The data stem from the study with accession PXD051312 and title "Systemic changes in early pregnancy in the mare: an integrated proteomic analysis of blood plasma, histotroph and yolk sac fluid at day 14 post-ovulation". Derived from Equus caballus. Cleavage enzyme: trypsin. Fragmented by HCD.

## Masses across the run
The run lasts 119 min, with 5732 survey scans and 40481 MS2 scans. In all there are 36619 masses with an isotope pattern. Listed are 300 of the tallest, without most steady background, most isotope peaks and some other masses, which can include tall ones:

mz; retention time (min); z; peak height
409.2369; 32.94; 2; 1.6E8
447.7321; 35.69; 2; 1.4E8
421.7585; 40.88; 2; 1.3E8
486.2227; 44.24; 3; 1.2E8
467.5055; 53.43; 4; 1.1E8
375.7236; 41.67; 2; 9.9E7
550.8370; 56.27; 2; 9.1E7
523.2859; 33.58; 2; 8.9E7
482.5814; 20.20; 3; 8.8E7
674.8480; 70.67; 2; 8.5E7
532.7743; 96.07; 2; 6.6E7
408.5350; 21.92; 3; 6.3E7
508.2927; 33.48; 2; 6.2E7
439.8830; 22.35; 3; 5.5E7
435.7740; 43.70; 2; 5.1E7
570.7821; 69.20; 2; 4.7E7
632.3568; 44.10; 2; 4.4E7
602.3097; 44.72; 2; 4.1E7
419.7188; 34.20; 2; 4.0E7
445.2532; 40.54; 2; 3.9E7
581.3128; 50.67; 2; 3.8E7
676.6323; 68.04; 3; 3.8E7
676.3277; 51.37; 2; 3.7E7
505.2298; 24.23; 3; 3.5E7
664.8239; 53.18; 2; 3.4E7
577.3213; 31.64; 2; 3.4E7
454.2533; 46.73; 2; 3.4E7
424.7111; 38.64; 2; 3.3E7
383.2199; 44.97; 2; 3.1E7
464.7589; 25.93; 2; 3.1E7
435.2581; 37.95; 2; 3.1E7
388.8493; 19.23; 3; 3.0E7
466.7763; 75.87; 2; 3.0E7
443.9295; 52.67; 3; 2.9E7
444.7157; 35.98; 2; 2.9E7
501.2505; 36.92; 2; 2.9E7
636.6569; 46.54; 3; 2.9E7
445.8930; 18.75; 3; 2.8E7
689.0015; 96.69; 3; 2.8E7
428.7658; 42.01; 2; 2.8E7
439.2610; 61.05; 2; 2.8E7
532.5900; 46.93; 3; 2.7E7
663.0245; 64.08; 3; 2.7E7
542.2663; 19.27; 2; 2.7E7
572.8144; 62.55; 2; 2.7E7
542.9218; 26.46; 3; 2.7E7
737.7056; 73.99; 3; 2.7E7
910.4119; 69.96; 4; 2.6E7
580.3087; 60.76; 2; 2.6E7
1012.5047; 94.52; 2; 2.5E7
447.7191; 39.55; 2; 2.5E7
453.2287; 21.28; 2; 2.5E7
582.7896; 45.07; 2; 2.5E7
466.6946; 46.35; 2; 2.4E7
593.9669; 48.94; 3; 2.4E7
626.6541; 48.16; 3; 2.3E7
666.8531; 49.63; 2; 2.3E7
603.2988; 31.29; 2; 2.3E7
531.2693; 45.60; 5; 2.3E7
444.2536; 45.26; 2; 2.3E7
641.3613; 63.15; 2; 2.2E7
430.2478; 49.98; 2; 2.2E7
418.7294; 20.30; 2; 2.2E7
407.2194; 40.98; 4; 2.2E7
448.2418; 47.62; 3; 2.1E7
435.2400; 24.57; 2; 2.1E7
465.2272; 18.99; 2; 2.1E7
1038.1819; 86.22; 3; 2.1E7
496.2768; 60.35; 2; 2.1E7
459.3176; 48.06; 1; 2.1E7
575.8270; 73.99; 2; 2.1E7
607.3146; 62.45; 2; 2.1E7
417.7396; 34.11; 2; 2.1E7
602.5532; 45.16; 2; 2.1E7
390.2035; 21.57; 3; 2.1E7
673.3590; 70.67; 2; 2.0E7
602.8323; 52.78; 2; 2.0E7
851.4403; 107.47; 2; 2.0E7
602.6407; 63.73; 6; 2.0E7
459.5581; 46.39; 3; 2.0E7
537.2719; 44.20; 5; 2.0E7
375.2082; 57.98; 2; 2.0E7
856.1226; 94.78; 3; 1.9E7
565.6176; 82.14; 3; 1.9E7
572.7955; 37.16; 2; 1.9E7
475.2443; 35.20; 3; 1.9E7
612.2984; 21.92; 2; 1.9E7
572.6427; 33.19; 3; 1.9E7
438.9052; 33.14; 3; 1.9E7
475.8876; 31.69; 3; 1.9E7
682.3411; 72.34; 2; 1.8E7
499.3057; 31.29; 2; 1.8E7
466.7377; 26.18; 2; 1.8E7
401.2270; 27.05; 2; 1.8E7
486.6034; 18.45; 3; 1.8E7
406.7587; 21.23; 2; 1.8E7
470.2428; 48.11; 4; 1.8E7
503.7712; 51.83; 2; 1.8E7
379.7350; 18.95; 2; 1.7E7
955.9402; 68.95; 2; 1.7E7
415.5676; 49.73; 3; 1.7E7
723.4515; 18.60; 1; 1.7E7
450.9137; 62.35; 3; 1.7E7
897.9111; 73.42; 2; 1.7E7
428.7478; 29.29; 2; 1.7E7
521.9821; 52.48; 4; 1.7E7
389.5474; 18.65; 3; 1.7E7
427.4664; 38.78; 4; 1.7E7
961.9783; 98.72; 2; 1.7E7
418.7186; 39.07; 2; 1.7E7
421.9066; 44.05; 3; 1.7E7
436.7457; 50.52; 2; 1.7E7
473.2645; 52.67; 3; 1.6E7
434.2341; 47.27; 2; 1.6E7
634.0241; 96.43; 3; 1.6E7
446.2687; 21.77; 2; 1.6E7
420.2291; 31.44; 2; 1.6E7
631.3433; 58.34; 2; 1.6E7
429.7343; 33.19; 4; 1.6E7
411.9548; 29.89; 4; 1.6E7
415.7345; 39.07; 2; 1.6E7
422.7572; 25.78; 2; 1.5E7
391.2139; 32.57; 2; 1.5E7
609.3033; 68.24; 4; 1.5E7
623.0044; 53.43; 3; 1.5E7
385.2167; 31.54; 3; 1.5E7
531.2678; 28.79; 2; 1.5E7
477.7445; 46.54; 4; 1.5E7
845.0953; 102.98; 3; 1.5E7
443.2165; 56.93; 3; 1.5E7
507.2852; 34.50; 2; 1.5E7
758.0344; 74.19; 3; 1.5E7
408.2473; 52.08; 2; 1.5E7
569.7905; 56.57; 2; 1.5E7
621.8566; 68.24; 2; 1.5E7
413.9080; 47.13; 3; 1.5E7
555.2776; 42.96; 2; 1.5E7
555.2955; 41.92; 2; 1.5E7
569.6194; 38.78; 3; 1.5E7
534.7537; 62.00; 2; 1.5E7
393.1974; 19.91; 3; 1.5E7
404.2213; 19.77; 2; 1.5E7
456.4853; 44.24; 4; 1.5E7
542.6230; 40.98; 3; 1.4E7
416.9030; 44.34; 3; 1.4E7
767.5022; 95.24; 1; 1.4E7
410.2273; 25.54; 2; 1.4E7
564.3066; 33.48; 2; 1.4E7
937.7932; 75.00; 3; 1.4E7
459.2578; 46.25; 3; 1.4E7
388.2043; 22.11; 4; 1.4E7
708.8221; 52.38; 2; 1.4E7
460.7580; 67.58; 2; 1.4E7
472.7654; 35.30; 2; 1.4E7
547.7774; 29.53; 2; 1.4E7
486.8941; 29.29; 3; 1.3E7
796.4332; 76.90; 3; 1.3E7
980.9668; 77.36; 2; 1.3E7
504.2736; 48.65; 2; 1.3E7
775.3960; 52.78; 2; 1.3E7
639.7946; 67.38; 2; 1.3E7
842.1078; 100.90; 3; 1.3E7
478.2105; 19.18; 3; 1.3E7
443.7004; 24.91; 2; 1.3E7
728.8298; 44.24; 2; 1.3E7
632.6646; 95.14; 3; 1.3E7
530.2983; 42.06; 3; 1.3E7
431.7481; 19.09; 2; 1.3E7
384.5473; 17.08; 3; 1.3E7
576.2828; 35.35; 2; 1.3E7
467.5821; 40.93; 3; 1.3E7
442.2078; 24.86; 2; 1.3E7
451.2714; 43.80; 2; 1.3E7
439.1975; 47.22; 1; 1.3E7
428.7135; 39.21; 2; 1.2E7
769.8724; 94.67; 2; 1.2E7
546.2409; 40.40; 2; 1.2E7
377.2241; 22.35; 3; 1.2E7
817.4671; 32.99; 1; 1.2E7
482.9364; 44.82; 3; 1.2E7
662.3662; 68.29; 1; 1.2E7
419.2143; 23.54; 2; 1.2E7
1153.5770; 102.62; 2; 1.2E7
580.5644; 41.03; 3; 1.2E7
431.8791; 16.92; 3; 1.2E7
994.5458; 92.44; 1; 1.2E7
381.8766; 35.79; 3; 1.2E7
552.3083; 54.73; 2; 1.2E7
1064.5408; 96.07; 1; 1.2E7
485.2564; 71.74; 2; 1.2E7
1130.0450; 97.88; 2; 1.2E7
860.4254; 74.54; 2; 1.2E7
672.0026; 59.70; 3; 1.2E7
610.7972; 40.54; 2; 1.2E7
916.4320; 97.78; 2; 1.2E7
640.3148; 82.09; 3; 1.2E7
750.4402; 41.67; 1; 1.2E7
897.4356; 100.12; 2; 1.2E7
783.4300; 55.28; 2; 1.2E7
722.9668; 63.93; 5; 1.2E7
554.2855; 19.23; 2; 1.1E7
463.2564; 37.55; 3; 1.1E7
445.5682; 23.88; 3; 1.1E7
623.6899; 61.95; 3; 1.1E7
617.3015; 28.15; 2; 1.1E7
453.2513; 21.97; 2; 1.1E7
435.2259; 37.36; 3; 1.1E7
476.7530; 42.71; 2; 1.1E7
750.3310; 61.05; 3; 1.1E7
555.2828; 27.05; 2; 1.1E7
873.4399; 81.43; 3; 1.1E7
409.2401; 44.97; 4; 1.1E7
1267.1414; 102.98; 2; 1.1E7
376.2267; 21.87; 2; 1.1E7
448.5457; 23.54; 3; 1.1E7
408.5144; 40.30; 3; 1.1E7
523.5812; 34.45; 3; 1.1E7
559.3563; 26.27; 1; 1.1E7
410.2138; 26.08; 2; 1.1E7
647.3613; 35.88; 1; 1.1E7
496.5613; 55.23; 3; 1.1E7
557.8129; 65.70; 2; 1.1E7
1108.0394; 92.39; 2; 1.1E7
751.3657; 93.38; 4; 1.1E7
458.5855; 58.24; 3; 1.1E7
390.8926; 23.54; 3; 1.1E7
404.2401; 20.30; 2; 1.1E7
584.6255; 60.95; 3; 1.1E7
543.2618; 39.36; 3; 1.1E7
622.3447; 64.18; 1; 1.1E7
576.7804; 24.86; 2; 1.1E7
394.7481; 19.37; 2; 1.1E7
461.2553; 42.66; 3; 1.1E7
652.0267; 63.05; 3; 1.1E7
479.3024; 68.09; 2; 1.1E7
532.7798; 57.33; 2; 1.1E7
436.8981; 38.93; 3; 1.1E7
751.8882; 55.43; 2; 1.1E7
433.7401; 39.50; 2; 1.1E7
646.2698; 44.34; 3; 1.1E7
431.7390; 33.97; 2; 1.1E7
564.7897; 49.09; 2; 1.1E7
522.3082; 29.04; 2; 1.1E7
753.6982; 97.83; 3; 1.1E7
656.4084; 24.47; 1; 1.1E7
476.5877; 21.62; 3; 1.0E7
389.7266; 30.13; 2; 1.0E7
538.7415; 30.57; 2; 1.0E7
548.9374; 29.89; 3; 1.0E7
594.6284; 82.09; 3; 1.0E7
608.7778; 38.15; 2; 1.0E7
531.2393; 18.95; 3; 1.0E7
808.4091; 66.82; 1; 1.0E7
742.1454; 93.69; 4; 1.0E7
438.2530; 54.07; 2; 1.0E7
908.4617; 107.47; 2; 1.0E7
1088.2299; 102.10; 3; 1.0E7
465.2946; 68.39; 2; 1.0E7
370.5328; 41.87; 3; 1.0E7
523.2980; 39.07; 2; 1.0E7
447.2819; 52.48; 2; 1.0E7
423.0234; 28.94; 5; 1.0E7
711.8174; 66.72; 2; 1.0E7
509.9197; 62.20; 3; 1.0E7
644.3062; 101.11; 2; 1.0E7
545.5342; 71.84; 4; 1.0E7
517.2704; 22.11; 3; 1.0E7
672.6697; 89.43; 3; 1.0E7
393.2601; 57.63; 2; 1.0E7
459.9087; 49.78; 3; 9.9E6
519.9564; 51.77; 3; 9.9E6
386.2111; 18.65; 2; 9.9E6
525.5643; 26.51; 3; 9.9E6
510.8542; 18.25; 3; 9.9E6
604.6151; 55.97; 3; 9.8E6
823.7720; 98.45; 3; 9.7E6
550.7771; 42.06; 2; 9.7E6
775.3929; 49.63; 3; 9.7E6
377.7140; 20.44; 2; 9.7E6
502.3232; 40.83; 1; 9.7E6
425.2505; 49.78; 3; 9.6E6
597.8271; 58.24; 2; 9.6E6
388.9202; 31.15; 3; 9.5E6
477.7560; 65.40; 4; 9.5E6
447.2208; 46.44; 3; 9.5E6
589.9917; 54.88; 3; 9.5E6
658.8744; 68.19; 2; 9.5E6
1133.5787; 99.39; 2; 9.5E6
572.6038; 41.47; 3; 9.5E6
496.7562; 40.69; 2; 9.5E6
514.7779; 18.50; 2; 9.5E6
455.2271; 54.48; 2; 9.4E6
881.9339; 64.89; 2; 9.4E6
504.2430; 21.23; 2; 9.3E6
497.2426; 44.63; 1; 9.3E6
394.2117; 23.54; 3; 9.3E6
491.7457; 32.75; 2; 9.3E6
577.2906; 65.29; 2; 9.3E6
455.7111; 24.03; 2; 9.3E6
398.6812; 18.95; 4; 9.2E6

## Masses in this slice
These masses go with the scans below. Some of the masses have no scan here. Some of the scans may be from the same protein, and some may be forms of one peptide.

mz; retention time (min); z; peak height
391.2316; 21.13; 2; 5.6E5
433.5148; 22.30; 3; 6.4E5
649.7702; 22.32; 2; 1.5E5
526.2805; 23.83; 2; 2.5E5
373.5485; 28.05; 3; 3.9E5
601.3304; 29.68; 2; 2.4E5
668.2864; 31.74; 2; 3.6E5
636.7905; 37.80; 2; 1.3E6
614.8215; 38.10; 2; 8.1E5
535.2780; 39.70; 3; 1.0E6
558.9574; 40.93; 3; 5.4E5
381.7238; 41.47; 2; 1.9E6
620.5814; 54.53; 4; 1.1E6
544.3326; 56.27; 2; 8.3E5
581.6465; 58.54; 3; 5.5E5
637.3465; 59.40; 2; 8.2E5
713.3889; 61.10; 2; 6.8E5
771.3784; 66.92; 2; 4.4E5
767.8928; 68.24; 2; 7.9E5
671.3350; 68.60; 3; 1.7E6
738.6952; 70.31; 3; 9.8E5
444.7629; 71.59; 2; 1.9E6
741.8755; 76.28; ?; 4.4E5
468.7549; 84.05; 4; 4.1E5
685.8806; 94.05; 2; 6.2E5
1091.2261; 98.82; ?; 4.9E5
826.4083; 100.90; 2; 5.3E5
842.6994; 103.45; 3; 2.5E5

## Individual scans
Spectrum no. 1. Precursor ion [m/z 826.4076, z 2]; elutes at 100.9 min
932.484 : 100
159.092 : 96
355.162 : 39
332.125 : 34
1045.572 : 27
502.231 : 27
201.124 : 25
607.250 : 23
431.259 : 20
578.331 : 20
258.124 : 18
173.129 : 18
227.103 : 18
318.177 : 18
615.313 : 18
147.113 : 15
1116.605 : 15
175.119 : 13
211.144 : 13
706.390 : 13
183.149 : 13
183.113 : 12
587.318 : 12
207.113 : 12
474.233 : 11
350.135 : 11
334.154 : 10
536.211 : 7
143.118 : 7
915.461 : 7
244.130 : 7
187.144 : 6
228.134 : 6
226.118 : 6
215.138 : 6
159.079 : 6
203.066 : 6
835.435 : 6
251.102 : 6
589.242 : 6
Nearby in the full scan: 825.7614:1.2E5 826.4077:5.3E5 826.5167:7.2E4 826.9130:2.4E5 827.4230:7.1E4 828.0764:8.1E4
Fragment matches: 147.11 = y1 +K, 318.18 = y3 +GN, 431.26 = y4 +L, 578.33 = y5 +F, 706.39 = y6 +Q, 835.44 = y7 +E, 932.48 = y8 +P, 1045.57 = y9 +L, 1116.61 = y10 +A, 203.07 = b2 +DS, 350.14 = b3 +F, 536.21 = b4 +W, 607.25 = b5 +A, 244.13 = y2-17, 915.46 = y8-17, 332.13 = b3-18, 589.24 = b5-18, 183.15 = int LP-28, 211.14 = int LP, 227.10 = int PE, 258.12 = int WA, 334.15 = int FW, 355.16 = int PEQ, 502.23 = int PEQF, 615.31 = int PEQFL, 159.09 = immonium W
Call: DSFWALPEQFLGNK
How sure: 99%
From: Basement membrane-specific heparan sulfate proteoglycan core protein (HSPG2, F7DMY7)

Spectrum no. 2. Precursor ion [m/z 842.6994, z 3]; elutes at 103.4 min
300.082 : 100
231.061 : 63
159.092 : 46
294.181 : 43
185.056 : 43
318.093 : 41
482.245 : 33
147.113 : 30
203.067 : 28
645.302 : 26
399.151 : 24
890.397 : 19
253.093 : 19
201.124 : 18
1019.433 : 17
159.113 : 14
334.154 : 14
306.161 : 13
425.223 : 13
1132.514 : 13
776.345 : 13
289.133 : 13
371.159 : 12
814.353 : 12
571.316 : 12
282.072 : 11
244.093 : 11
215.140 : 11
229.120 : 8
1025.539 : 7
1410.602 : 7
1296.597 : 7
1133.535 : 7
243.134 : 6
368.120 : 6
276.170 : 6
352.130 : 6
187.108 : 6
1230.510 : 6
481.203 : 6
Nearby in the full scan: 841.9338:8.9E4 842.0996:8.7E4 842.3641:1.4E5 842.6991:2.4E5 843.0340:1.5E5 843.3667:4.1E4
Fragment matches: 147.11 = y1 +K, 294.18 = y2 +F, 425.22 = y3 +M, 482.25 = y4 +G, 645.30 = y5 +Y, 776.35 = y6 +M, 890.40 = y7 +N, 1019.43 = y8 +E, 1132.51 = y9 +L, 1410.60 = y11 +DY, 231.06 = b2 +DD, 318.09 = b3 +S, 1230.51 = b10, 276.17 = y2-18, 300.08 = b3-18, 399.15 = b4-18, 203.07 = a2, 159.11 = int SV-28, 187.11 = int SV, 201.12 = int LD-28, 215.14 = int LE-28, 229.12 = int LD, 243.13 = int LE, 244.09 = int EN, 253.09 = int DH, 306.16 = int WF-28, 334.15 = int WF, 352.13 = int MYG, 368.12 = int DHD, 481.20 = int LDHD, 159.09 = immonium W
Call: DDSVWFLDHDYLENMYGMFK with an M+1 precursor
How sure: 99%
From: 26S proteasome non-ATPase regulatory subunit 7 (PSMD7, F7C9D8)

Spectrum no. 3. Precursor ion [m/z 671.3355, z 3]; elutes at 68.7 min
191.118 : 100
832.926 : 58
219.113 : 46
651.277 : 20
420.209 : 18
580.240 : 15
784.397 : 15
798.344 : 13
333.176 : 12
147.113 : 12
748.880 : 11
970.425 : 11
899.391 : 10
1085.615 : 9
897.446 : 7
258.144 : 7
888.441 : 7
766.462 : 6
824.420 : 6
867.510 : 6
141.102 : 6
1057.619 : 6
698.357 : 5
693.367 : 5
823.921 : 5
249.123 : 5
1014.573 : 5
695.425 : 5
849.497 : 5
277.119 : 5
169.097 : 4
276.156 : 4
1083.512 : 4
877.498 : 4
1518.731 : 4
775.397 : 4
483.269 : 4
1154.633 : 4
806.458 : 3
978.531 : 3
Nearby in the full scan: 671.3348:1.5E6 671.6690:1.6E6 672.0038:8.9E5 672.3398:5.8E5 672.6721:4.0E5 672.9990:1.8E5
Fragment matches: 147.11 = y1 +K, 276.16 = y2 +E, 333.18 = y3 +G, 420.21 = y4 +S, 580.24 = y5 +C(+57.02), 651.28 = y6 +A, 798.34 = y7 +F, 899.39 = y8 +T, 970.43 = y9 +A, 1083.51 = y10 +I, 698.36 = y13^2 +GRV, 748.88 = y14^2 +T, 784.40 = y15^2 +A, 832.93 = y16^2 +P, 897.45 = y17^2 +E, 219.11 = b2 +AF, 258.14 = y2-18, 775.40 = y15-18^2, 823.92 = y16-18^2, 824.42 = y16-17^2, 888.44 = y17-18^2, 191.12 = a2, 141.10 = int PA-28, 169.10 = int PA, 249.12 = int TF, 277.12 = int FE, 483.27 = int PATGR
Call: AFEPATGRVIATFAC(+57.02)SGEK
How sure: 99%
From: Aldehyde dehydrogenase 9 family member A1 (A0A9L0T384)

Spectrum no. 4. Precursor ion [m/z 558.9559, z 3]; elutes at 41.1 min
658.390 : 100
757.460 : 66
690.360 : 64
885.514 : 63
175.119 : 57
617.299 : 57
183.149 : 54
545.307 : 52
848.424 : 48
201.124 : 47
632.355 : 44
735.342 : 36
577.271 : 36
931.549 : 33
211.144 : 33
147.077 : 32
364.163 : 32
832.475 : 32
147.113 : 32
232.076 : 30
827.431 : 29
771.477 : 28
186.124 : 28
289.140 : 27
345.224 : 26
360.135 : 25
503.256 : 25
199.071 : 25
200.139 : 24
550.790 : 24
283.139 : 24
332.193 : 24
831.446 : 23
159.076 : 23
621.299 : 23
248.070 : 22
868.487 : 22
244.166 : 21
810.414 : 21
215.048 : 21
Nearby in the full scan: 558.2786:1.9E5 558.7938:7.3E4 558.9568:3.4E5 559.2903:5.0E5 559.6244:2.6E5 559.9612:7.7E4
Fragment matches: 147.08 = y1 +Q, 332.19 = y3 +GK, 503.26 = y5 +GN, 617.30 = y6 +N, 827.43 = y8 +PI, 159.08 = b2 +AS, 621.30 = b6, 735.34 = b7 +N, 848.42 = b8 +L, 810.41 = y8-17, 364.16 = int PEH, 577.27 = int PEHVN, 690.36 = int PEHVNL
Call: ASPEHVNLPINGNGKQ
How sure: 99%
From: Glutathione S-transferase (LOC100053249, F6VSN2)

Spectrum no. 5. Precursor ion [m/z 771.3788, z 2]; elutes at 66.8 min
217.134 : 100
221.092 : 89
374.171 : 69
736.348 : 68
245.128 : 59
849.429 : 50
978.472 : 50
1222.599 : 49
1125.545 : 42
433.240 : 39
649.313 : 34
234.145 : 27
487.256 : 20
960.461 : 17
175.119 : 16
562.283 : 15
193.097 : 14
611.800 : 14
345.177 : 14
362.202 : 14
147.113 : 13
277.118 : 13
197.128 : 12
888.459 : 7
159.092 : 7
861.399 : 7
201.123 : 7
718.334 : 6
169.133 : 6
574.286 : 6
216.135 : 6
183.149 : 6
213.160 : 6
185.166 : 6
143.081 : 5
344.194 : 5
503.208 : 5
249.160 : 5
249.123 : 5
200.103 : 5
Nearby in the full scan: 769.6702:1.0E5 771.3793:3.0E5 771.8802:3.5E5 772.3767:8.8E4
Fragment matches: 147.11 = y1 +K, 234.15 = y2 +S, 362.20 = y3 +Q, 433.24 = y4 +A, 562.28 = y5 +E, 649.31 = y6 +S, 736.35 = y7 +S, 849.43 = y8 +L, 978.47 = y9 +E, 1125.55 = y10 +F, 1222.60 = y11 +P, 611.80 = y11^2, 221.09 = b2 +YG, 216.14 = y2-18, 344.19 = y3-18, 345.18 = y3-17, 718.33 = y7-18, 960.46 = y9-18, 193.10 = a2, 169.13 = int VP-28, 197.13 = int VP, 200.10 = int AQ, 201.12 = int LS, 217.13 = int PF-28, 245.13 = int PF, 249.12 = int FE-28, 277.12 = int FE, 374.17 = int PFE, 487.26 = int PFEL, 574.29 = int PFELS
Call: YGVPFELSSEAQSK
How sure: 99%
From: Pyruvate dehydrogenase E1 component subunit beta (PDHB, A0A9L0THY9)

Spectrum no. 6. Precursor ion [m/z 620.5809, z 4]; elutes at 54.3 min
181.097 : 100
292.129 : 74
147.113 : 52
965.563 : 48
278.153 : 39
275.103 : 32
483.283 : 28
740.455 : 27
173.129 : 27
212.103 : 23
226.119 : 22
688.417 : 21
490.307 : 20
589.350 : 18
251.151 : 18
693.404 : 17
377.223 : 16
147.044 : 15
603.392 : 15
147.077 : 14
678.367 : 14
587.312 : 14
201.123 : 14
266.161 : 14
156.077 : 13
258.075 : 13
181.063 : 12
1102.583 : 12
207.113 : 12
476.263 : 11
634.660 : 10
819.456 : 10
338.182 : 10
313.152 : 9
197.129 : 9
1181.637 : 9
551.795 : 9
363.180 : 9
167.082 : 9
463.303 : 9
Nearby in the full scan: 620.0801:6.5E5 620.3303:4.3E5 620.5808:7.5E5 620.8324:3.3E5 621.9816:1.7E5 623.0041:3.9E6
Fragment matches: no assignments
Call: unidentified

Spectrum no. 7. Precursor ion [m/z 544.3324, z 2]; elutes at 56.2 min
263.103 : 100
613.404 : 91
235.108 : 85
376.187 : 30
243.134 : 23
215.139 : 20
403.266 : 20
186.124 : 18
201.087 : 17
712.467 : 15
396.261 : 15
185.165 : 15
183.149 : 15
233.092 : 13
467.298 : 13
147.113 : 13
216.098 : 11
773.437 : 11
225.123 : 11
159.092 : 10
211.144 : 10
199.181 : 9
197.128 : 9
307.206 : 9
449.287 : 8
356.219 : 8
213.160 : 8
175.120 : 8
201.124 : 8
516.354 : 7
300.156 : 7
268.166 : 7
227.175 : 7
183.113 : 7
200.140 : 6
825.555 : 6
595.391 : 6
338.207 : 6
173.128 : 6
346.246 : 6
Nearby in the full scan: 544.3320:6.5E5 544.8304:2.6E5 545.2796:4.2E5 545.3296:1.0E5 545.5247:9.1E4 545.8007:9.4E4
Fragment matches: 147.11 = y1 +K, 346.25 = y3 +KA, 403.27 = y4 +G, 516.35 = y5 +I, 613.40 = y6 +P, 307.21 = y6^2, 712.47 = y7 +V, 825.56 = y8 +L, 263.10 = b2 +DF, 376.19 = b3 +L, 200.14 = y2-18, 201.12 = y2-17, 235.11 = a2, 183.15 = int PI-28, 185.17 = int LV-28, 186.12 = int GK, 197.13 = int VP, 211.14 = int PI, 213.16 = int LV, 268.17 = int PIG, 396.26 = int PIGK, 467.30 = int PIGKA
Call: DFLVPIGKAK
How sure: 90%
From: Pyruvate dehydrogenase E1 component subunit beta (PDHB, A0A9L0THY9)

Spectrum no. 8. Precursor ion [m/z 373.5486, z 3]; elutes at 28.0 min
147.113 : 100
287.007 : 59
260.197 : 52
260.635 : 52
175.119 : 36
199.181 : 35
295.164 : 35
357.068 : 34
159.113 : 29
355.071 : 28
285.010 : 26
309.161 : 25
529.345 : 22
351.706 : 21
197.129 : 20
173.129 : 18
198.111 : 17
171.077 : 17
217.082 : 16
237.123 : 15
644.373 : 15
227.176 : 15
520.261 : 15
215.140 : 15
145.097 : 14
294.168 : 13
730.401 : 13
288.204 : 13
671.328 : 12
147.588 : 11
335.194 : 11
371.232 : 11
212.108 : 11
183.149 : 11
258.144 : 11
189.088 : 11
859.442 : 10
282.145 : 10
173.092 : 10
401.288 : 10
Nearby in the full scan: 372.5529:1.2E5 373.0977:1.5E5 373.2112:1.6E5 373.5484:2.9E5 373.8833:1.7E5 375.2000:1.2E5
Fragment matches: 147.11 = y1 +K, 260.20 = y2 +L, 294.17 = b2 +HR, 147.59 = b2^2, 212.11 = b3^2 +E, 520.26 = b4 +P, 260.64 = b4^2, 309.16 = b5^2 +P, 730.40 = b6 +L, 859.44 = b7 +E, 371.23 = y3-18
Call: HREPPLELK
How sure: 99%
From: Arp2/3 complex 34 kDa subunit (ARPC2, F7APR4)

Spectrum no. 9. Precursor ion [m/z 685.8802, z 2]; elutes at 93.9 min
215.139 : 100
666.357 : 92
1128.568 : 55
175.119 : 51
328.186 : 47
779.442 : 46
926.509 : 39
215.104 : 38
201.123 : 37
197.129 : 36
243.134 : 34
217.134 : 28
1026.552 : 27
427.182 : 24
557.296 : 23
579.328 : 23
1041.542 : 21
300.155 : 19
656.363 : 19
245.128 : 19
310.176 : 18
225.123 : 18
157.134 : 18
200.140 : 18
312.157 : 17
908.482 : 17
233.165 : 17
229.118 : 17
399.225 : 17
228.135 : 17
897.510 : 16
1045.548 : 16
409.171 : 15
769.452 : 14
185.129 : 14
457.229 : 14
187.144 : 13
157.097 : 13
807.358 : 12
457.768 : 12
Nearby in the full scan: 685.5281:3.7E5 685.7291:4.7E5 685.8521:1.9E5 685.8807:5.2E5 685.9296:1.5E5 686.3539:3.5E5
Fragment matches: 175.12 = y1 +R, 457.77 = y7^2, 215.10 = b2 +(+42.01)-AT, 328.19 = b3 +I, 457.23 = b4 +E, 557.30 = y4-17, 656.36 = y5-17, 769.45 = y6-17, 897.51 = y7-17, 1026.55 = y8-17, 310.18 = b3-18
Call: (+42.01)-ATIEQLVGRWR
How sure: 90%
From: Fatty acid binding protein 5 (FABP5, A0A5F5PY53)

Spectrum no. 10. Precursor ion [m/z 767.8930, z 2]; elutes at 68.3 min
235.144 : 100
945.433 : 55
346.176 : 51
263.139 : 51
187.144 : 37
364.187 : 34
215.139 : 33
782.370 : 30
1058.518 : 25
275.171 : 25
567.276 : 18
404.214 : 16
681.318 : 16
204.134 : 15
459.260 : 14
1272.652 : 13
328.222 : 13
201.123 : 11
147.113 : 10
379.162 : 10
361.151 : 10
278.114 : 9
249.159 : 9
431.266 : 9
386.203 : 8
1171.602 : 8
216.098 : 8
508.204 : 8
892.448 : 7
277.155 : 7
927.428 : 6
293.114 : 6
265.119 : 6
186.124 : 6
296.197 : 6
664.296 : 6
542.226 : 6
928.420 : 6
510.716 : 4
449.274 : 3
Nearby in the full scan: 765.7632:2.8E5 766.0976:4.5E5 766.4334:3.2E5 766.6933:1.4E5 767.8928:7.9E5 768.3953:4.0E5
Fragment matches: 147.11 = y1 +K, 204.13 = y2 +G, 275.17 = y3 +A, 404.21 = y4 +E, 567.28 = y5 +Y, 681.32 = y6 +N, 782.37 = y7 +T, 945.43 = y8 +Y, 1058.52 = y9 +I, 1171.60 = y10 +L, 1272.65 = y11 +T, 263.14 = b2 +YV, 364.19 = b3 +T, 186.12 = y2-18, 386.20 = y4-18, 664.30 = y6-17, 927.43 = y8-18, 346.18 = b3-18, 459.26 = b4-18, 235.14 = a2, 187.14 = int TL-28, 201.12 = int VT, 215.14 = int TL, 216.10 = int TN, 249.16 = int IY-28, 265.12 = int YT, 277.16 = int IY, 278.11 = int NY, 293.11 = int YE, 328.22 = int TLI, 361.15 = int YTN-18, 379.16 = int YTN, 508.20 = int TNYE, 542.23 = int YTNY
Call: YVTLIYTNYEAGK
How sure: 99%
From: Glutathione S-transferase (LOC100053249, F6VSN2)

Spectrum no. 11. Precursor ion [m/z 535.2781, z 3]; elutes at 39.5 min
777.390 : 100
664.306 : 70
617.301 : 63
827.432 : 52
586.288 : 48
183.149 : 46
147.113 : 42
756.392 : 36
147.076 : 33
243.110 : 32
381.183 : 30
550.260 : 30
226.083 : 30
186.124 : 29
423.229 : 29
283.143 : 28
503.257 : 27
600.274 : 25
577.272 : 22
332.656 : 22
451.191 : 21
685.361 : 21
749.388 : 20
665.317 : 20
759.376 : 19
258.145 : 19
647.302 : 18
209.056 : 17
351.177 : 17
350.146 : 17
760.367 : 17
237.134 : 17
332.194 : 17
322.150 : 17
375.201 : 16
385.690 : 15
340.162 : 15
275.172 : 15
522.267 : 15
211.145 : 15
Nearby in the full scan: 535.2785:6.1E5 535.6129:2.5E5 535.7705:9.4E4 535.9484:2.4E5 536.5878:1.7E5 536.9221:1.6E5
Relative to scan 4, the neutral mass is about 71.03 Da lighter. The peaks in common include scan 4's y1, y3, y5, y6 and y8. Moved by the same mass: scan 4's b6 to 550.26 (b5 here), b7 to 664.31 (b6 here), b8 to 777.39 (b7 here).
Fragment matches: 147.08 = y1 +Q, 275.17 = y2 +K, 332.19 = y3 +G, 503.26 = y5 +GN, 617.30 = y6 +N, 827.43 = y8 +PI, 451.19 = b4, 550.26 = b5 +V, 664.31 = b6 +N, 332.66 = b6^2, 777.39 = b7 +L, 258.15 = y2-17, 600.27 = y6-17, 759.38 = b7-18, 760.37 = b7-17, 522.27 = a5, 183.15 = int LP-28, 186.12 = int GK, 211.15 = int LP, 237.13 = int HV, 351.18 = int HVN, 577.27 = int PEHVN
Call: SPEHVNLPINGNGKQ
How sure: 99%
From: Glutathione S-transferase (LOC100053249, F6VSN2)

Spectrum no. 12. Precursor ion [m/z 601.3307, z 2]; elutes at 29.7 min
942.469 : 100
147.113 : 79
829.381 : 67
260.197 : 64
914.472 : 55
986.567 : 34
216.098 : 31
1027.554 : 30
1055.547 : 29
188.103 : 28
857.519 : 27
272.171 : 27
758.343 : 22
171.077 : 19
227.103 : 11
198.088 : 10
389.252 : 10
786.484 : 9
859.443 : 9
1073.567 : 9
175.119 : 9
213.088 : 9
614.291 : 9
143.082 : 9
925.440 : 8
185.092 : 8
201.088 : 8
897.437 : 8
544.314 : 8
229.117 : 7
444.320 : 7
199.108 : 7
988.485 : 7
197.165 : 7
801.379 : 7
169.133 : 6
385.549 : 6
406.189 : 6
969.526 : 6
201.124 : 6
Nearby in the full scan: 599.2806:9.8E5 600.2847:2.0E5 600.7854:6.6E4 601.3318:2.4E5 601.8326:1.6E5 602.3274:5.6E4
Fragment matches: 147.11 = y1 +K, 260.20 = y2 +L, 444.32 = y4 +AI, 786.48 = y7 +ARD, 857.52 = y8 +A, 986.57 = y9 +E, 544.31 = y10^2 +T, 216.10 = b2 +NT, 758.34 = b7, 829.38 = b8 +A, 942.47 = b9 +I, 1055.55 = b10 +L, 969.53 = y9-17, 198.09 = b2-18, 406.19 = b8-18^2, 925.44 = b9-17, 188.10 = a2, 914.47 = a9, 1027.55 = a10, 143.08 = int AA, 201.09 = int EA
Call: NTEAARDAILK
How sure: 99%
From: Vigilin (HDLBP, A0A3Q2LNE8)

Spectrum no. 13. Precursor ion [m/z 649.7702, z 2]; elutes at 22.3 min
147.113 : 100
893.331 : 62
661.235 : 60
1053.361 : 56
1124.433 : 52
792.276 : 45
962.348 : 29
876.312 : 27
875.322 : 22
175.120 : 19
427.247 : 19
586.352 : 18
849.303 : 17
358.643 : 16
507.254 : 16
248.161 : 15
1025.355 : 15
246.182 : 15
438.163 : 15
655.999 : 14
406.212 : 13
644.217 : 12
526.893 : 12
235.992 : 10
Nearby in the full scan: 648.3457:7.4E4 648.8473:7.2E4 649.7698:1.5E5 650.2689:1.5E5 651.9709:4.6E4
Fragment matches: 147.11 = y1 +K, 246.18 = y2 +V, 406.21 = y3 +C(+57.02), 507.25 = y4 +T, 661.24 = b5, 792.28 = b6 +M, 893.33 = b7 +T, 1053.36 = b8 +C(+57.02), 644.22 = b5-17, 875.32 = b7-18, 438.16 = b7-18^2, 1025.36 = a8
Call: NC(+57.02)RDDMTC(+57.02)VK
How sure: 95%
From: Aldehyde dehydrogenase 9 family member A1 (A0A9L0T384)

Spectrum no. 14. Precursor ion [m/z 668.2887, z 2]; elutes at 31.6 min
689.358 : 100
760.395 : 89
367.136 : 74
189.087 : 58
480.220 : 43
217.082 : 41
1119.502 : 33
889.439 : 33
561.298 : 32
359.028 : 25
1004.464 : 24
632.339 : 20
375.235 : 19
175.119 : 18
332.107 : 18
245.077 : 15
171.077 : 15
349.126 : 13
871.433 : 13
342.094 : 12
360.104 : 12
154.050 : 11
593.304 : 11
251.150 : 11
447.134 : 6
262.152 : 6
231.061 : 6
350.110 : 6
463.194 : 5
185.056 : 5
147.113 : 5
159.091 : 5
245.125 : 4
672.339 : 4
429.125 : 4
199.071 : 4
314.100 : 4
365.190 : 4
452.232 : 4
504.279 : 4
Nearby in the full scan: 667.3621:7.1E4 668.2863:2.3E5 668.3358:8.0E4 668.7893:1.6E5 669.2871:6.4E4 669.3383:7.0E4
Fragment matches: 175.12 = y1 +R, 262.15 = y2 +S, 375.24 = y3 +L, 504.28 = y4 +E, 561.30 = y5 +G, 632.34 = y6 +A, 689.36 = y7 +G, 760.40 = y8 +A, 889.44 = y9 +E, 1004.46 = y10 +D, 1119.50 = y11 +D, 217.08 = b2 +SE, 332.11 = b3 +D, 447.13 = b4 +D, 245.13 = y2-17, 871.43 = y9-18, 199.07 = b2-18, 314.10 = b3-18, 429.13 = b4-18, 189.09 = a2, 231.06 = int DD, 245.08 = int ED, 342.09 = int EDD-18, 360.10 = int EDD
Call: SEDDEAGAGELSR
How sure: 99%
From: DNA replication licensing factor MCM7 (MCM7, F7C432)

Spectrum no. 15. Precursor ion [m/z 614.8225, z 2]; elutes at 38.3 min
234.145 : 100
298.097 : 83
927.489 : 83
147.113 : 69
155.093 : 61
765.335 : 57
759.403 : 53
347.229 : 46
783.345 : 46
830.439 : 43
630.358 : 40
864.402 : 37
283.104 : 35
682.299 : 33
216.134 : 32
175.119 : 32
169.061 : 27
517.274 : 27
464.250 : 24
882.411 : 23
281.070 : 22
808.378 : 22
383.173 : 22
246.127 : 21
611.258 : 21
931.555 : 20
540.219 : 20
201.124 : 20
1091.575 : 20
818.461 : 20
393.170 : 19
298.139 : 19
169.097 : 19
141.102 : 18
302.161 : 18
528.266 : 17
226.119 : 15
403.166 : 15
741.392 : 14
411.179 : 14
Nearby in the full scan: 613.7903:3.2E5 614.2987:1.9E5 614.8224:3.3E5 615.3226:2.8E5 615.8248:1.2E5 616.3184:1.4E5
Fragment matches: 147.11 = y1 +K, 234.15 = y2 +S, 347.23 = y3 +L, 818.46 = y8, 931.56 = y9 +L, 1091.58 = y10 +C(+57.02), 298.10 = b2 +HC(+57.02), 411.18 = b3 +L, 540.22 = b4 +E, 611.26 = b5 +A, 682.30 = b6 +A, 783.35 = b7 +T, 882.41 = b8 +V, 216.13 = y2-18, 393.17 = b3-18, 765.34 = b7-18, 383.17 = b7-18^2, 864.40 = b8-18, 201.12 = int TV, 403.17 = int C(+57.02)LE
Call: HC(+57.02)LEAATVLSK
How sure: 99%
From: Pyruvate dehydrogenase E1 component subunit beta (PDHB, A0A9L0THY9)

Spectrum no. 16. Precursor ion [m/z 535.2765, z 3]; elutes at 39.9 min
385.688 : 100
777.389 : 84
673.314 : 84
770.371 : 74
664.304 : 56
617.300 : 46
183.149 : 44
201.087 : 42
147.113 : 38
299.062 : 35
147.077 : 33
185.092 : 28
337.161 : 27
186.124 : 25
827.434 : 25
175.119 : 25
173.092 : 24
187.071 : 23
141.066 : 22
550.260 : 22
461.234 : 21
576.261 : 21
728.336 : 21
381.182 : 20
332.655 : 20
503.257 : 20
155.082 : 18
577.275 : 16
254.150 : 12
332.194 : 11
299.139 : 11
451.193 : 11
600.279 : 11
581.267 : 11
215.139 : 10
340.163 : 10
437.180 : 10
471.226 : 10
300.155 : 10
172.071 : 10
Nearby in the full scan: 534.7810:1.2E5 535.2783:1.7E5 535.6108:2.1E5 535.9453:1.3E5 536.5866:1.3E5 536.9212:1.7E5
Same precursor as scan 11 and at about the same time. The peaks in common include scan 11's b6, b6^2, b7, y1, y3, y5, y6 and y8.
Fragment matches: 147.08 = y1 +Q, 332.19 = y3 +GK, 503.26 = y5 +GN, 617.30 = y6 +N, 827.43 = y8 +PI, 185.09 = b2 +SP, 451.19 = b4 +EH, 550.26 = b5 +V, 664.30 = b6 +N, 332.66 = b6^2, 777.39 = b7 +L, 600.28 = y6-17, 577.28 = int PEHVN
Call: SPEHVNLPINGNGKQ
How sure: 99%
From: Glutathione S-transferase (LOC100053249, F6VSN2)

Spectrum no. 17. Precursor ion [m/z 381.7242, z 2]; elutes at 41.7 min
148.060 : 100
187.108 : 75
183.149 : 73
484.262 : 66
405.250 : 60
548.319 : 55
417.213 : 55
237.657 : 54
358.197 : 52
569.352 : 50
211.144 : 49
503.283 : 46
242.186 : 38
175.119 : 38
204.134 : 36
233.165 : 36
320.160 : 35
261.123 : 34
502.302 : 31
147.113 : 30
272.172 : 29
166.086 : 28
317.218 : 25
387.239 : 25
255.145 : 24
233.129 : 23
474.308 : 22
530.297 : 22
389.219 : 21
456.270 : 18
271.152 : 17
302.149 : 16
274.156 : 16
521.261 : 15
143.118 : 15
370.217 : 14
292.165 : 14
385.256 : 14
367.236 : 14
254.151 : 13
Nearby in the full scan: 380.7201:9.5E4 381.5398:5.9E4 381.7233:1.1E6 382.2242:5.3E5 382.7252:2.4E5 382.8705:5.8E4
Fragment matches: no assignments
Call: unknown

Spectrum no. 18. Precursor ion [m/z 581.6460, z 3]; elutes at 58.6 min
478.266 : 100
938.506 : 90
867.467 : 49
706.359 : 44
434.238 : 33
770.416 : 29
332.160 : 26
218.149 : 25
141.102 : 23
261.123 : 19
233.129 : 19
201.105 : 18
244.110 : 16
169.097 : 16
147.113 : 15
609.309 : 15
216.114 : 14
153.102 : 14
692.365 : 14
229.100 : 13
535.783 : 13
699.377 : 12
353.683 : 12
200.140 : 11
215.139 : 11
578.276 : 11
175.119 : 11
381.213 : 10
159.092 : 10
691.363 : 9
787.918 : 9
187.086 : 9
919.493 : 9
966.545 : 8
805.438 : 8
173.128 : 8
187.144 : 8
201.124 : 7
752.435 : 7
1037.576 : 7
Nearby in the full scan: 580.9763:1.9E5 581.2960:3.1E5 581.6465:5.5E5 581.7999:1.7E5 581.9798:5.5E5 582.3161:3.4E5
Fragment matches: 147.11 = y1 +K, 218.15 = y2 +A, 381.21 = y3 +Y, 478.27 = y4 +P, 609.31 = y5 +M, 706.36 = y6 +P, 353.68 = y6^2, 787.92 = y15^2, 169.10 = b2 +AP, 752.44 = b8, 938.51 = b10 +AD, 1037.58 = b11 +V, 200.14 = y2-18, 201.12 = y2-17, 141.10 = a2, 201.11 = int PM-28, 229.10 = int PM, 233.13 = int PY-28, 261.12 = int PY, 332.16 = int PYA
Call: APAVRVTGADVPMPYAK
How sure: 90%
Could also be: APAVRVTGDAVPMPYAK 5%
These differ by one swap of neighbours.
From: Pyruvate dehydrogenase E1 component subunit beta (PDHB, A0A9L0THY9)

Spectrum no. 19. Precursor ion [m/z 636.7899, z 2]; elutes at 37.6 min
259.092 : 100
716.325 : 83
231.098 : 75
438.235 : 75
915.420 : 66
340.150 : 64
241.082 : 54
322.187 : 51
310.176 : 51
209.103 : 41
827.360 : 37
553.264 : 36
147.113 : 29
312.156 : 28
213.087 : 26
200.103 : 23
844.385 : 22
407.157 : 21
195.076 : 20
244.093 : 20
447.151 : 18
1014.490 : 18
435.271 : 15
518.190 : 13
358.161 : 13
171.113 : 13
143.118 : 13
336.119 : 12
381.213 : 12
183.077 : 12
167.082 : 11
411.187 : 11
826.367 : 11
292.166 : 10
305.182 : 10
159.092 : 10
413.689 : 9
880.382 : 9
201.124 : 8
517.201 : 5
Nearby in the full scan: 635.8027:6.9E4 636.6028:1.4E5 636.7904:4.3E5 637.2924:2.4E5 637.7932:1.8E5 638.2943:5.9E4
Fragment matches: 147.11 = y1 +K, 310.18 = y2 +Y, 381.21 = y3 +A, 438.24 = y4 +G, 553.26 = y5 +D, 716.33 = y6 +Y, 844.39 = y7 +Q, 915.42 = y8 +A, 1014.49 = y9 +V, 259.09 = b2 +EE, 358.16 = b3 +V, 292.17 = y2-18, 826.37 = y7-18, 827.36 = y7-17, 413.69 = y7-18^2, 241.08 = b2-18, 340.15 = b3-18, 411.19 = b4-18, 231.10 = a2, 143.12 = int VA-28, 171.11 = int VA, 200.10 = int AQ, 244.09 = int DGA, 336.12 = int YDG, 407.16 = int QYD
Call: EEVAQYDGAYK
How sure: 99%
From: Pyruvate dehydrogenase E1 component subunit beta (PDHB, A0A9L0THY9)

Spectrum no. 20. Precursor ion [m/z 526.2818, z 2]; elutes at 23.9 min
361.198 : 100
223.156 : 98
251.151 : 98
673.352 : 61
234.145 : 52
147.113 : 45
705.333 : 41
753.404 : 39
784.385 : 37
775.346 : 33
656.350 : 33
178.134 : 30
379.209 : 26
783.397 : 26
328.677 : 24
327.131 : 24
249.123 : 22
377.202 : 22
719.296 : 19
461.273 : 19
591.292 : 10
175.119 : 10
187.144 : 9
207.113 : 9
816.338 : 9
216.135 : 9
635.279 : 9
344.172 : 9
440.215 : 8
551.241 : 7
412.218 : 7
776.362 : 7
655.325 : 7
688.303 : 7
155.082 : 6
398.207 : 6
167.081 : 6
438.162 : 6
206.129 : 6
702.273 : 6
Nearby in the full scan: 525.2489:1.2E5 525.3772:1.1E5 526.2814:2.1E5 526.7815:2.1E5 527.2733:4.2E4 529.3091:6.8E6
Fragment matches: 147.11 = y1 +K, 234.15 = y2 +S, 461.27 = y4 +NL, 673.35 = y6 +PD, 251.15 = b2 +HL, 379.21 = b3 +Q, 591.29 = b5 +PD, 705.33 = b6 +N, 216.14 = y2-18, 783.40 = y7-18, 784.39 = y7-17, 361.20 = b3-18, 688.30 = b6-17, 223.16 = a2, 327.13 = int PDN, 440.22 = int PDNL
Call: HLQPDNLSK
How sure: 99%
From: Microsomal triglyceride transfer protein large subunit (MTTP, F6PMI6)

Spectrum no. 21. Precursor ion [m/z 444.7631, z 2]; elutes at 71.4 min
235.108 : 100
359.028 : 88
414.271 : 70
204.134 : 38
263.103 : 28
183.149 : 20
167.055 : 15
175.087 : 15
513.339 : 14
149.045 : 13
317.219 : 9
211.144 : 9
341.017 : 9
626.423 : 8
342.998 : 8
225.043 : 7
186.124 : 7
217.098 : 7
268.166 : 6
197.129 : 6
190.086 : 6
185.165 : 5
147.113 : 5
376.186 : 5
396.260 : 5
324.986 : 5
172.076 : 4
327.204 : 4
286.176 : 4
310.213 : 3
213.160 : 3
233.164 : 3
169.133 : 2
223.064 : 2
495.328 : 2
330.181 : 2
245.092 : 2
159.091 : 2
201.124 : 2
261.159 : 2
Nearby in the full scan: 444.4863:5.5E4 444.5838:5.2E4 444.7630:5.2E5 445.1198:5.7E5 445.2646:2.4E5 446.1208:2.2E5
Compared with scan 7, the neutral mass is about 199.14 Da lighter. The peaks in common include that scan's b2, b3 and y1. Shifted by that mass: scan 7's y4 to 204.13 (y2 here), y5 to 317.22 (y3 here), y6 to 414.27 (y4 here), y7 to 513.34 (y5 here), y8 to 626.42 (y6 here).
Fragment matches: 147.11 = y1 +K, 204.13 = y2 +G, 317.22 = y3 +I, 414.27 = y4 +P, 513.34 = y5 +V, 626.42 = y6 +L, 263.10 = b2 +DF, 376.19 = b3 +L, 186.12 = y2-18, 396.26 = y4-18, 245.09 = b2-18, 235.11 = a2, 169.13 = int VP-28, 183.15 = int PI-28, 185.17 = int LV-28, 197.13 = int VP, 211.14 = int PI, 213.16 = int LV, 233.16 = int FL-28, 261.16 = int FL, 268.17 = int PIG, 310.21 = int LVP
Call: DFLVPIGK
How sure: 99%
From: Pyruvate dehydrogenase E1 component subunit beta (PDHB, A0A9L0THY9)

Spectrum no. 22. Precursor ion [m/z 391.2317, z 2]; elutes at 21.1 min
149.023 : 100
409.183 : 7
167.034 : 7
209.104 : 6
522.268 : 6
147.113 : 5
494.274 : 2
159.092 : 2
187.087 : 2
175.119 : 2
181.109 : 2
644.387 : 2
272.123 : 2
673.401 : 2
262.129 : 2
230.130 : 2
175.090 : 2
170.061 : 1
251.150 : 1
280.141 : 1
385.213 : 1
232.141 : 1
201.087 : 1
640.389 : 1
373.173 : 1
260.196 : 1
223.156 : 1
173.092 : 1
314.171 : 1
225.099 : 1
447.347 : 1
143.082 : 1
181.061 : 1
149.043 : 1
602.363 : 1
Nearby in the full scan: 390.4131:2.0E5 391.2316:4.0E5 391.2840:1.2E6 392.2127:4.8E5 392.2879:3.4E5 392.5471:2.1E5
Fragment matches: 147.11 = y1 +K, 260.20 = y2 +L, 209.10 = b2 +HA, 522.27 = b5 +IAE, 181.11 = a2, 494.27 = a5
Call: HAIAELK
How sure: 60%
From: Regulator of G-protein signaling 22 (RGS22, F7CFB5), if the peptide is right

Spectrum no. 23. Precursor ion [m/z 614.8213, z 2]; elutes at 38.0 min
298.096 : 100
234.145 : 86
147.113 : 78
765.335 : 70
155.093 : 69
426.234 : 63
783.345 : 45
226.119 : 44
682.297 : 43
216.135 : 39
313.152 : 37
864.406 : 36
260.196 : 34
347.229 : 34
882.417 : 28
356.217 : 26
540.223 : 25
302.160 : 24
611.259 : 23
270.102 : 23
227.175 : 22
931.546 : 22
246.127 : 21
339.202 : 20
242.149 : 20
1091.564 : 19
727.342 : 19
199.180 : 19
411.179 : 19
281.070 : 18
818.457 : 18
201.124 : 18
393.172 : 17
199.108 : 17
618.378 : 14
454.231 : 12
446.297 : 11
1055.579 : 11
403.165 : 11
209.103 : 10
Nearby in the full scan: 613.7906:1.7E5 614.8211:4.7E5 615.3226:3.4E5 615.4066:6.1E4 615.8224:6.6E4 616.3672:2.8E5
Same precursor as scan 15 and at about the same time. The peaks in common include scan 15's b6, b7, b8, y1, y2, y3, y8 and y9.
Fragment matches: 147.11 = y1 +K, 234.15 = y2 +S, 347.23 = y3 +L, 446.30 = y4 +V, 618.38 = y6 +AT, 818.46 = y8 +EA, 931.55 = y9 +L, 298.10 = b2 +HC(+57.02), 411.18 = b3 +L, 540.22 = b4 +E, 611.26 = b5 +A, 682.30 = b6 +A, 783.35 = b7 +T, 882.42 = b8 +V, 216.14 = y2-18, 393.17 = b3-18, 765.34 = b7-18, 864.41 = b8-18, 270.10 = a2, 201.12 = int TV, 403.17 = int C(+57.02)LE
Call: HC(+57.02)LEAATVLSK
How sure: 99%
From: Pyruvate dehydrogenase E1 component subunit beta (PDHB, A0A9L0THY9)

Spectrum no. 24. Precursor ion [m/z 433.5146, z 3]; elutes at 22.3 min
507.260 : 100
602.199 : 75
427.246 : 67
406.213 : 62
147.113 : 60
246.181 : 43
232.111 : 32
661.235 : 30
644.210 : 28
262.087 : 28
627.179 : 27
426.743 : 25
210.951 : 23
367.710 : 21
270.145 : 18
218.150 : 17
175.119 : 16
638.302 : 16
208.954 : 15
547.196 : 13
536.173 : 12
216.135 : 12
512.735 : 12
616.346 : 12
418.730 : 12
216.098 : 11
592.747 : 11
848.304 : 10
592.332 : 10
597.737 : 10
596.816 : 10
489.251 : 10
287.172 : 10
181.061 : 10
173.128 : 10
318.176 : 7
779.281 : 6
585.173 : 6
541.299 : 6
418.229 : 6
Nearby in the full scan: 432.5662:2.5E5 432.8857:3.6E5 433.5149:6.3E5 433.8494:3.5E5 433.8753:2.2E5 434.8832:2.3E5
The same neutral mass as scan 13, in a different charge state and at about the same time. Shared peaks include scan 13's b5, y1, y2, y3 and y4.
Fragment matches: 147.11 = y1 +K, 246.18 = y2 +V, 406.21 = y3 +C(+57.02), 507.26 = y4 +T, 638.30 = y5 +M, 512.74 = y8^2 +RDD, 592.75 = y9^2 +C(+57.02), 216.10 = b3^2 +NC(+57.02)R, 661.24 = b5 +DD, 489.25 = y4-18, 644.21 = b5-17, 262.09 = int TC(+57.02), 547.20 = int C(+57.02)RDD
Call: NC(+57.02)RDDMTC(+57.02)VK
How sure: 99%
From: Aldehyde dehydrogenase 9 family member A1 (A0A9L0T384)

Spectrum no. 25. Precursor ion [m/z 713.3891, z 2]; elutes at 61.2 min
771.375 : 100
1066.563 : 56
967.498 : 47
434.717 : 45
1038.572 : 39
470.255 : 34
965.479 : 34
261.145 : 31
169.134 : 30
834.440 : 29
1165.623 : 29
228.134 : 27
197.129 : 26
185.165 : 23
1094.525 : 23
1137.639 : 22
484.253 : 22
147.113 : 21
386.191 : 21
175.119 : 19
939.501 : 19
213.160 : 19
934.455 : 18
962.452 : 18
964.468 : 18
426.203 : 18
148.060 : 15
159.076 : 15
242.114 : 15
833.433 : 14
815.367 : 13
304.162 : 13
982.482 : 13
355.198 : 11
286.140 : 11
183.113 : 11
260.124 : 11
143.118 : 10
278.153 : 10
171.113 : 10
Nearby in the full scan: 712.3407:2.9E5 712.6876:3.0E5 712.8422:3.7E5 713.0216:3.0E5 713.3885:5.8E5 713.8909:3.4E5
Fragment matches: 148.06 = y1 +E, 261.15 = y2 +L, 159.08 = b2 +SA, 771.38 = b7, 386.19 = b7^2, 434.72 = b8^2 +P, 967.50 = b9 +V, 484.25 = b9^2, 1066.56 = b10 +V, 1165.62 = b11 +V, 426.20 = b8-17^2, 939.50 = a9, 1038.57 = a10, 1137.64 = a11, 169.13 = int PV-28, 185.17 = int VL-28, 197.13 = int PV, 213.16 = int VL
Call: SAIRDNNPVVVLE
How sure: 99%
From: Pyruvate dehydrogenase E1 component subunit beta (PDHB, A0A9L0THY9)

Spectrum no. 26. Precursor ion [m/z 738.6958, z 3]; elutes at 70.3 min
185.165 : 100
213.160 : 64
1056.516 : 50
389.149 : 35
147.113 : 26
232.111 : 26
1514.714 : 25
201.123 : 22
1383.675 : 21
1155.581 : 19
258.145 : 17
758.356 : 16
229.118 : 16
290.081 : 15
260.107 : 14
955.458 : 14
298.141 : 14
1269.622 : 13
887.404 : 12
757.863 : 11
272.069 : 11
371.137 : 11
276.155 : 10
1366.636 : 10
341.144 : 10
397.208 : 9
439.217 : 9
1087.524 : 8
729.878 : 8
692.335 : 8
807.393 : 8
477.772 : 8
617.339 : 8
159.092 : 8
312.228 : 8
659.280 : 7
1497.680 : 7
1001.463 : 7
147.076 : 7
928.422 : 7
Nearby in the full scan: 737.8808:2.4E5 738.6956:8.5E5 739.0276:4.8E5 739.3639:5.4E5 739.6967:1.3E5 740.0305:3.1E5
Fragment matches: 147.11 = y1 +K, 276.16 = y2 +E, 439.22 = y3 +Y, 955.46 = y7, 1056.52 = y8 +T, 1155.58 = y9 +V, 1269.62 = y10 +N, 1383.68 = y11 +N, 692.34 = y11^2, 1514.71 = y12 +M, 757.86 = y12^2, 807.39 = y13^2 +V, 887.40 = y14^2 +C(+57.02), 1001.46 = y16^2 +VE, 213.16 = b2 +LV, 312.23 = b3 +V, 258.15 = y2-18, 1366.64 = y11-17, 1497.68 = y12-17, 928.42 = b8-17, 185.17 = a2, 201.12 = int VT, 229.12 = int VE, 232.11 = int C(+57.02)V-28, 260.11 = int C(+57.02)V, 272.07 = int EC(+57.02)-18, 290.08 = int EC(+57.02), 371.14 = int VEC(+57.02)-18, 389.15 = int VEC(+57.02)
Call: LVVEC(+57.02)VMNNVTC(+57.02)TRVYEK
How sure: 99%
From: Fatty acid binding protein 5 (FABP5, A0A5F5PY53)

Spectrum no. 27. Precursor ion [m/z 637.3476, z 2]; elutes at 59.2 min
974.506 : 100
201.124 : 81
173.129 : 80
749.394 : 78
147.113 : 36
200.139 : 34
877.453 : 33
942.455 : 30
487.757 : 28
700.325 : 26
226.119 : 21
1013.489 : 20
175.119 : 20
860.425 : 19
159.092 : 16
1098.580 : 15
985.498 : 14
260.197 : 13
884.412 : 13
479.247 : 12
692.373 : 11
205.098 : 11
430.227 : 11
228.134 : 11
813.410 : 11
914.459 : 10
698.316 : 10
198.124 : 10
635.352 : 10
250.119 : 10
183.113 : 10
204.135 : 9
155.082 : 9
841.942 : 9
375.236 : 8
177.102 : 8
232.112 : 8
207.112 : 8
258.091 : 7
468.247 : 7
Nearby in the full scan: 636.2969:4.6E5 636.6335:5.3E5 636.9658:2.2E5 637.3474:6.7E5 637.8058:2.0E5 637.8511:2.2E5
Fragment matches: 175.12 = y1 +R, 375.24 = y3 +SL, 635.35 = y5 +PY, 692.37 = y6 +G, 749.39 = y7 +G, 877.45 = y8 +Q, 974.51 = y9 +P, 487.76 = y9^2, 201.12 = b2 +SI, 860.43 = y8-17, 430.23 = y8-18^2, 479.25 = y9-17^2, 183.11 = b2-18, 173.13 = a2, 155.08 = int GP, 198.12 = int PQ-28, 226.12 = int PQ
Call: SIVPQGGPYSLR
How sure: 99%
From: Basement membrane-specific heparan sulfate proteoglycan core protein (HSPG2, F7DMY7)

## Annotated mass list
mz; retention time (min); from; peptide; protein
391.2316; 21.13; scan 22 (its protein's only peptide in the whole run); HAIAELK (uncertain); RGS22, if the peptide is right (rests on one peptide)
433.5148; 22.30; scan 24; NC(+57.02)RDDMTC(+57.02)VK; Aldehyde dehydrogenase 9 family member A1 (A0A9L0T384)
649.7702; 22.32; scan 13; NC(+57.02)RDDMTC(+57.02)VK; Aldehyde dehydrogenase 9 family member A1 (A0A9L0T384)
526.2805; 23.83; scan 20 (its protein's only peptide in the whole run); HLQPDNLSK; MTTP (rests on one peptide)
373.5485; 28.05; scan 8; HREPPLELK; ARPC2
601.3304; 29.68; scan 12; NTEAARDAILK; HDLBP
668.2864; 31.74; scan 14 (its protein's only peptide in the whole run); SEDDEAGAGELSR; MCM7 (rests on one peptide)
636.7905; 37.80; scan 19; EEVAQYDGAYK; PDHB
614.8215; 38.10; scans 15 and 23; HC(+57.02)LEAATVLSK; PDHB
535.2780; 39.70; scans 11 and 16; SPEHVNLPINGNGKQ; Glutathione S-transferase (F6VSN2)
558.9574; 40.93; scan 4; ASPEHVNLPINGNGKQ; Glutathione S-transferase (F6VSN2)
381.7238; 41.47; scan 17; not assigned; -
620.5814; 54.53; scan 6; not assigned; -
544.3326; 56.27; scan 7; DFLVPIGKAK; PDHB
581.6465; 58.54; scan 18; APAVRVTGADVPMPYAK; PDHB
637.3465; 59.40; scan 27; SIVPQGGPYSLR; HSPG2
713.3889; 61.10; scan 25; SAIRDNNPVVVLE; PDHB
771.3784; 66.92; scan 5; YGVPFELSSEAQSK; PDHB
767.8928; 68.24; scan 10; YVTLIYTNYEAGK; Glutathione S-transferase (F6VSN2)
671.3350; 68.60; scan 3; AFEPATGRVIATFAC(+57.02)SGEK; Aldehyde dehydrogenase 9 family member A1 (A0A9L0T384)
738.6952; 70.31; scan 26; LVVEC(+57.02)VMNNVTC(+57.02)TRVYEK; FABP5
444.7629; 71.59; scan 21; DFLVPIGK; PDHB
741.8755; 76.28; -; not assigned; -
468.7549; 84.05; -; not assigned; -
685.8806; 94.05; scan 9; (+42.01)-ATIEQLVGRWR; FABP5
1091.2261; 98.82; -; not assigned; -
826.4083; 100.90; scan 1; DSFWALPEQFLGNK; HSPG2
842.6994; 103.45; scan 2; DDSVWFLDHDYLENMYGMFK with an M+1 precursor; PSMD7

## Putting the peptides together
- Scans 1 and 27: 2 peptides of Basement membrane-specific heparan sulfate proteoglycan core protein (HSPG2, F7DMY7). These scans cover residues 615-628 and 1708-1719 of its 4425 residues.
- Scans 3, 13 and 24: 2 peptides of Aldehyde dehydrogenase 9 family member A1 (A0A9L0T384). These scans cover residues 55-73 and 384-393 of its 498 residues.
- Scans 4, 10, 11 and 16: 3 peptides of Glutathione S-transferase (LOC100053249, F6VSN2). These scans cover residues 114-126 and 205-220 of its 220 residues.
- Scans 5, 7, 15, 18, 19, 21, 23 and 25: 7 peptides of Pyruvate dehydrogenase E1 component subunit beta (PDHB, A0A9L0THY9). These scans cover residues 56-66, 187-199, 204-227, 246-256 and 318-334 of its 357 residues.
- Scans 9 and 26: 2 peptides of Fatty acid binding protein 5 (FABP5, A0A5F5PY53). These scans cover residues 2-12 and 116-133 of its 135 residues.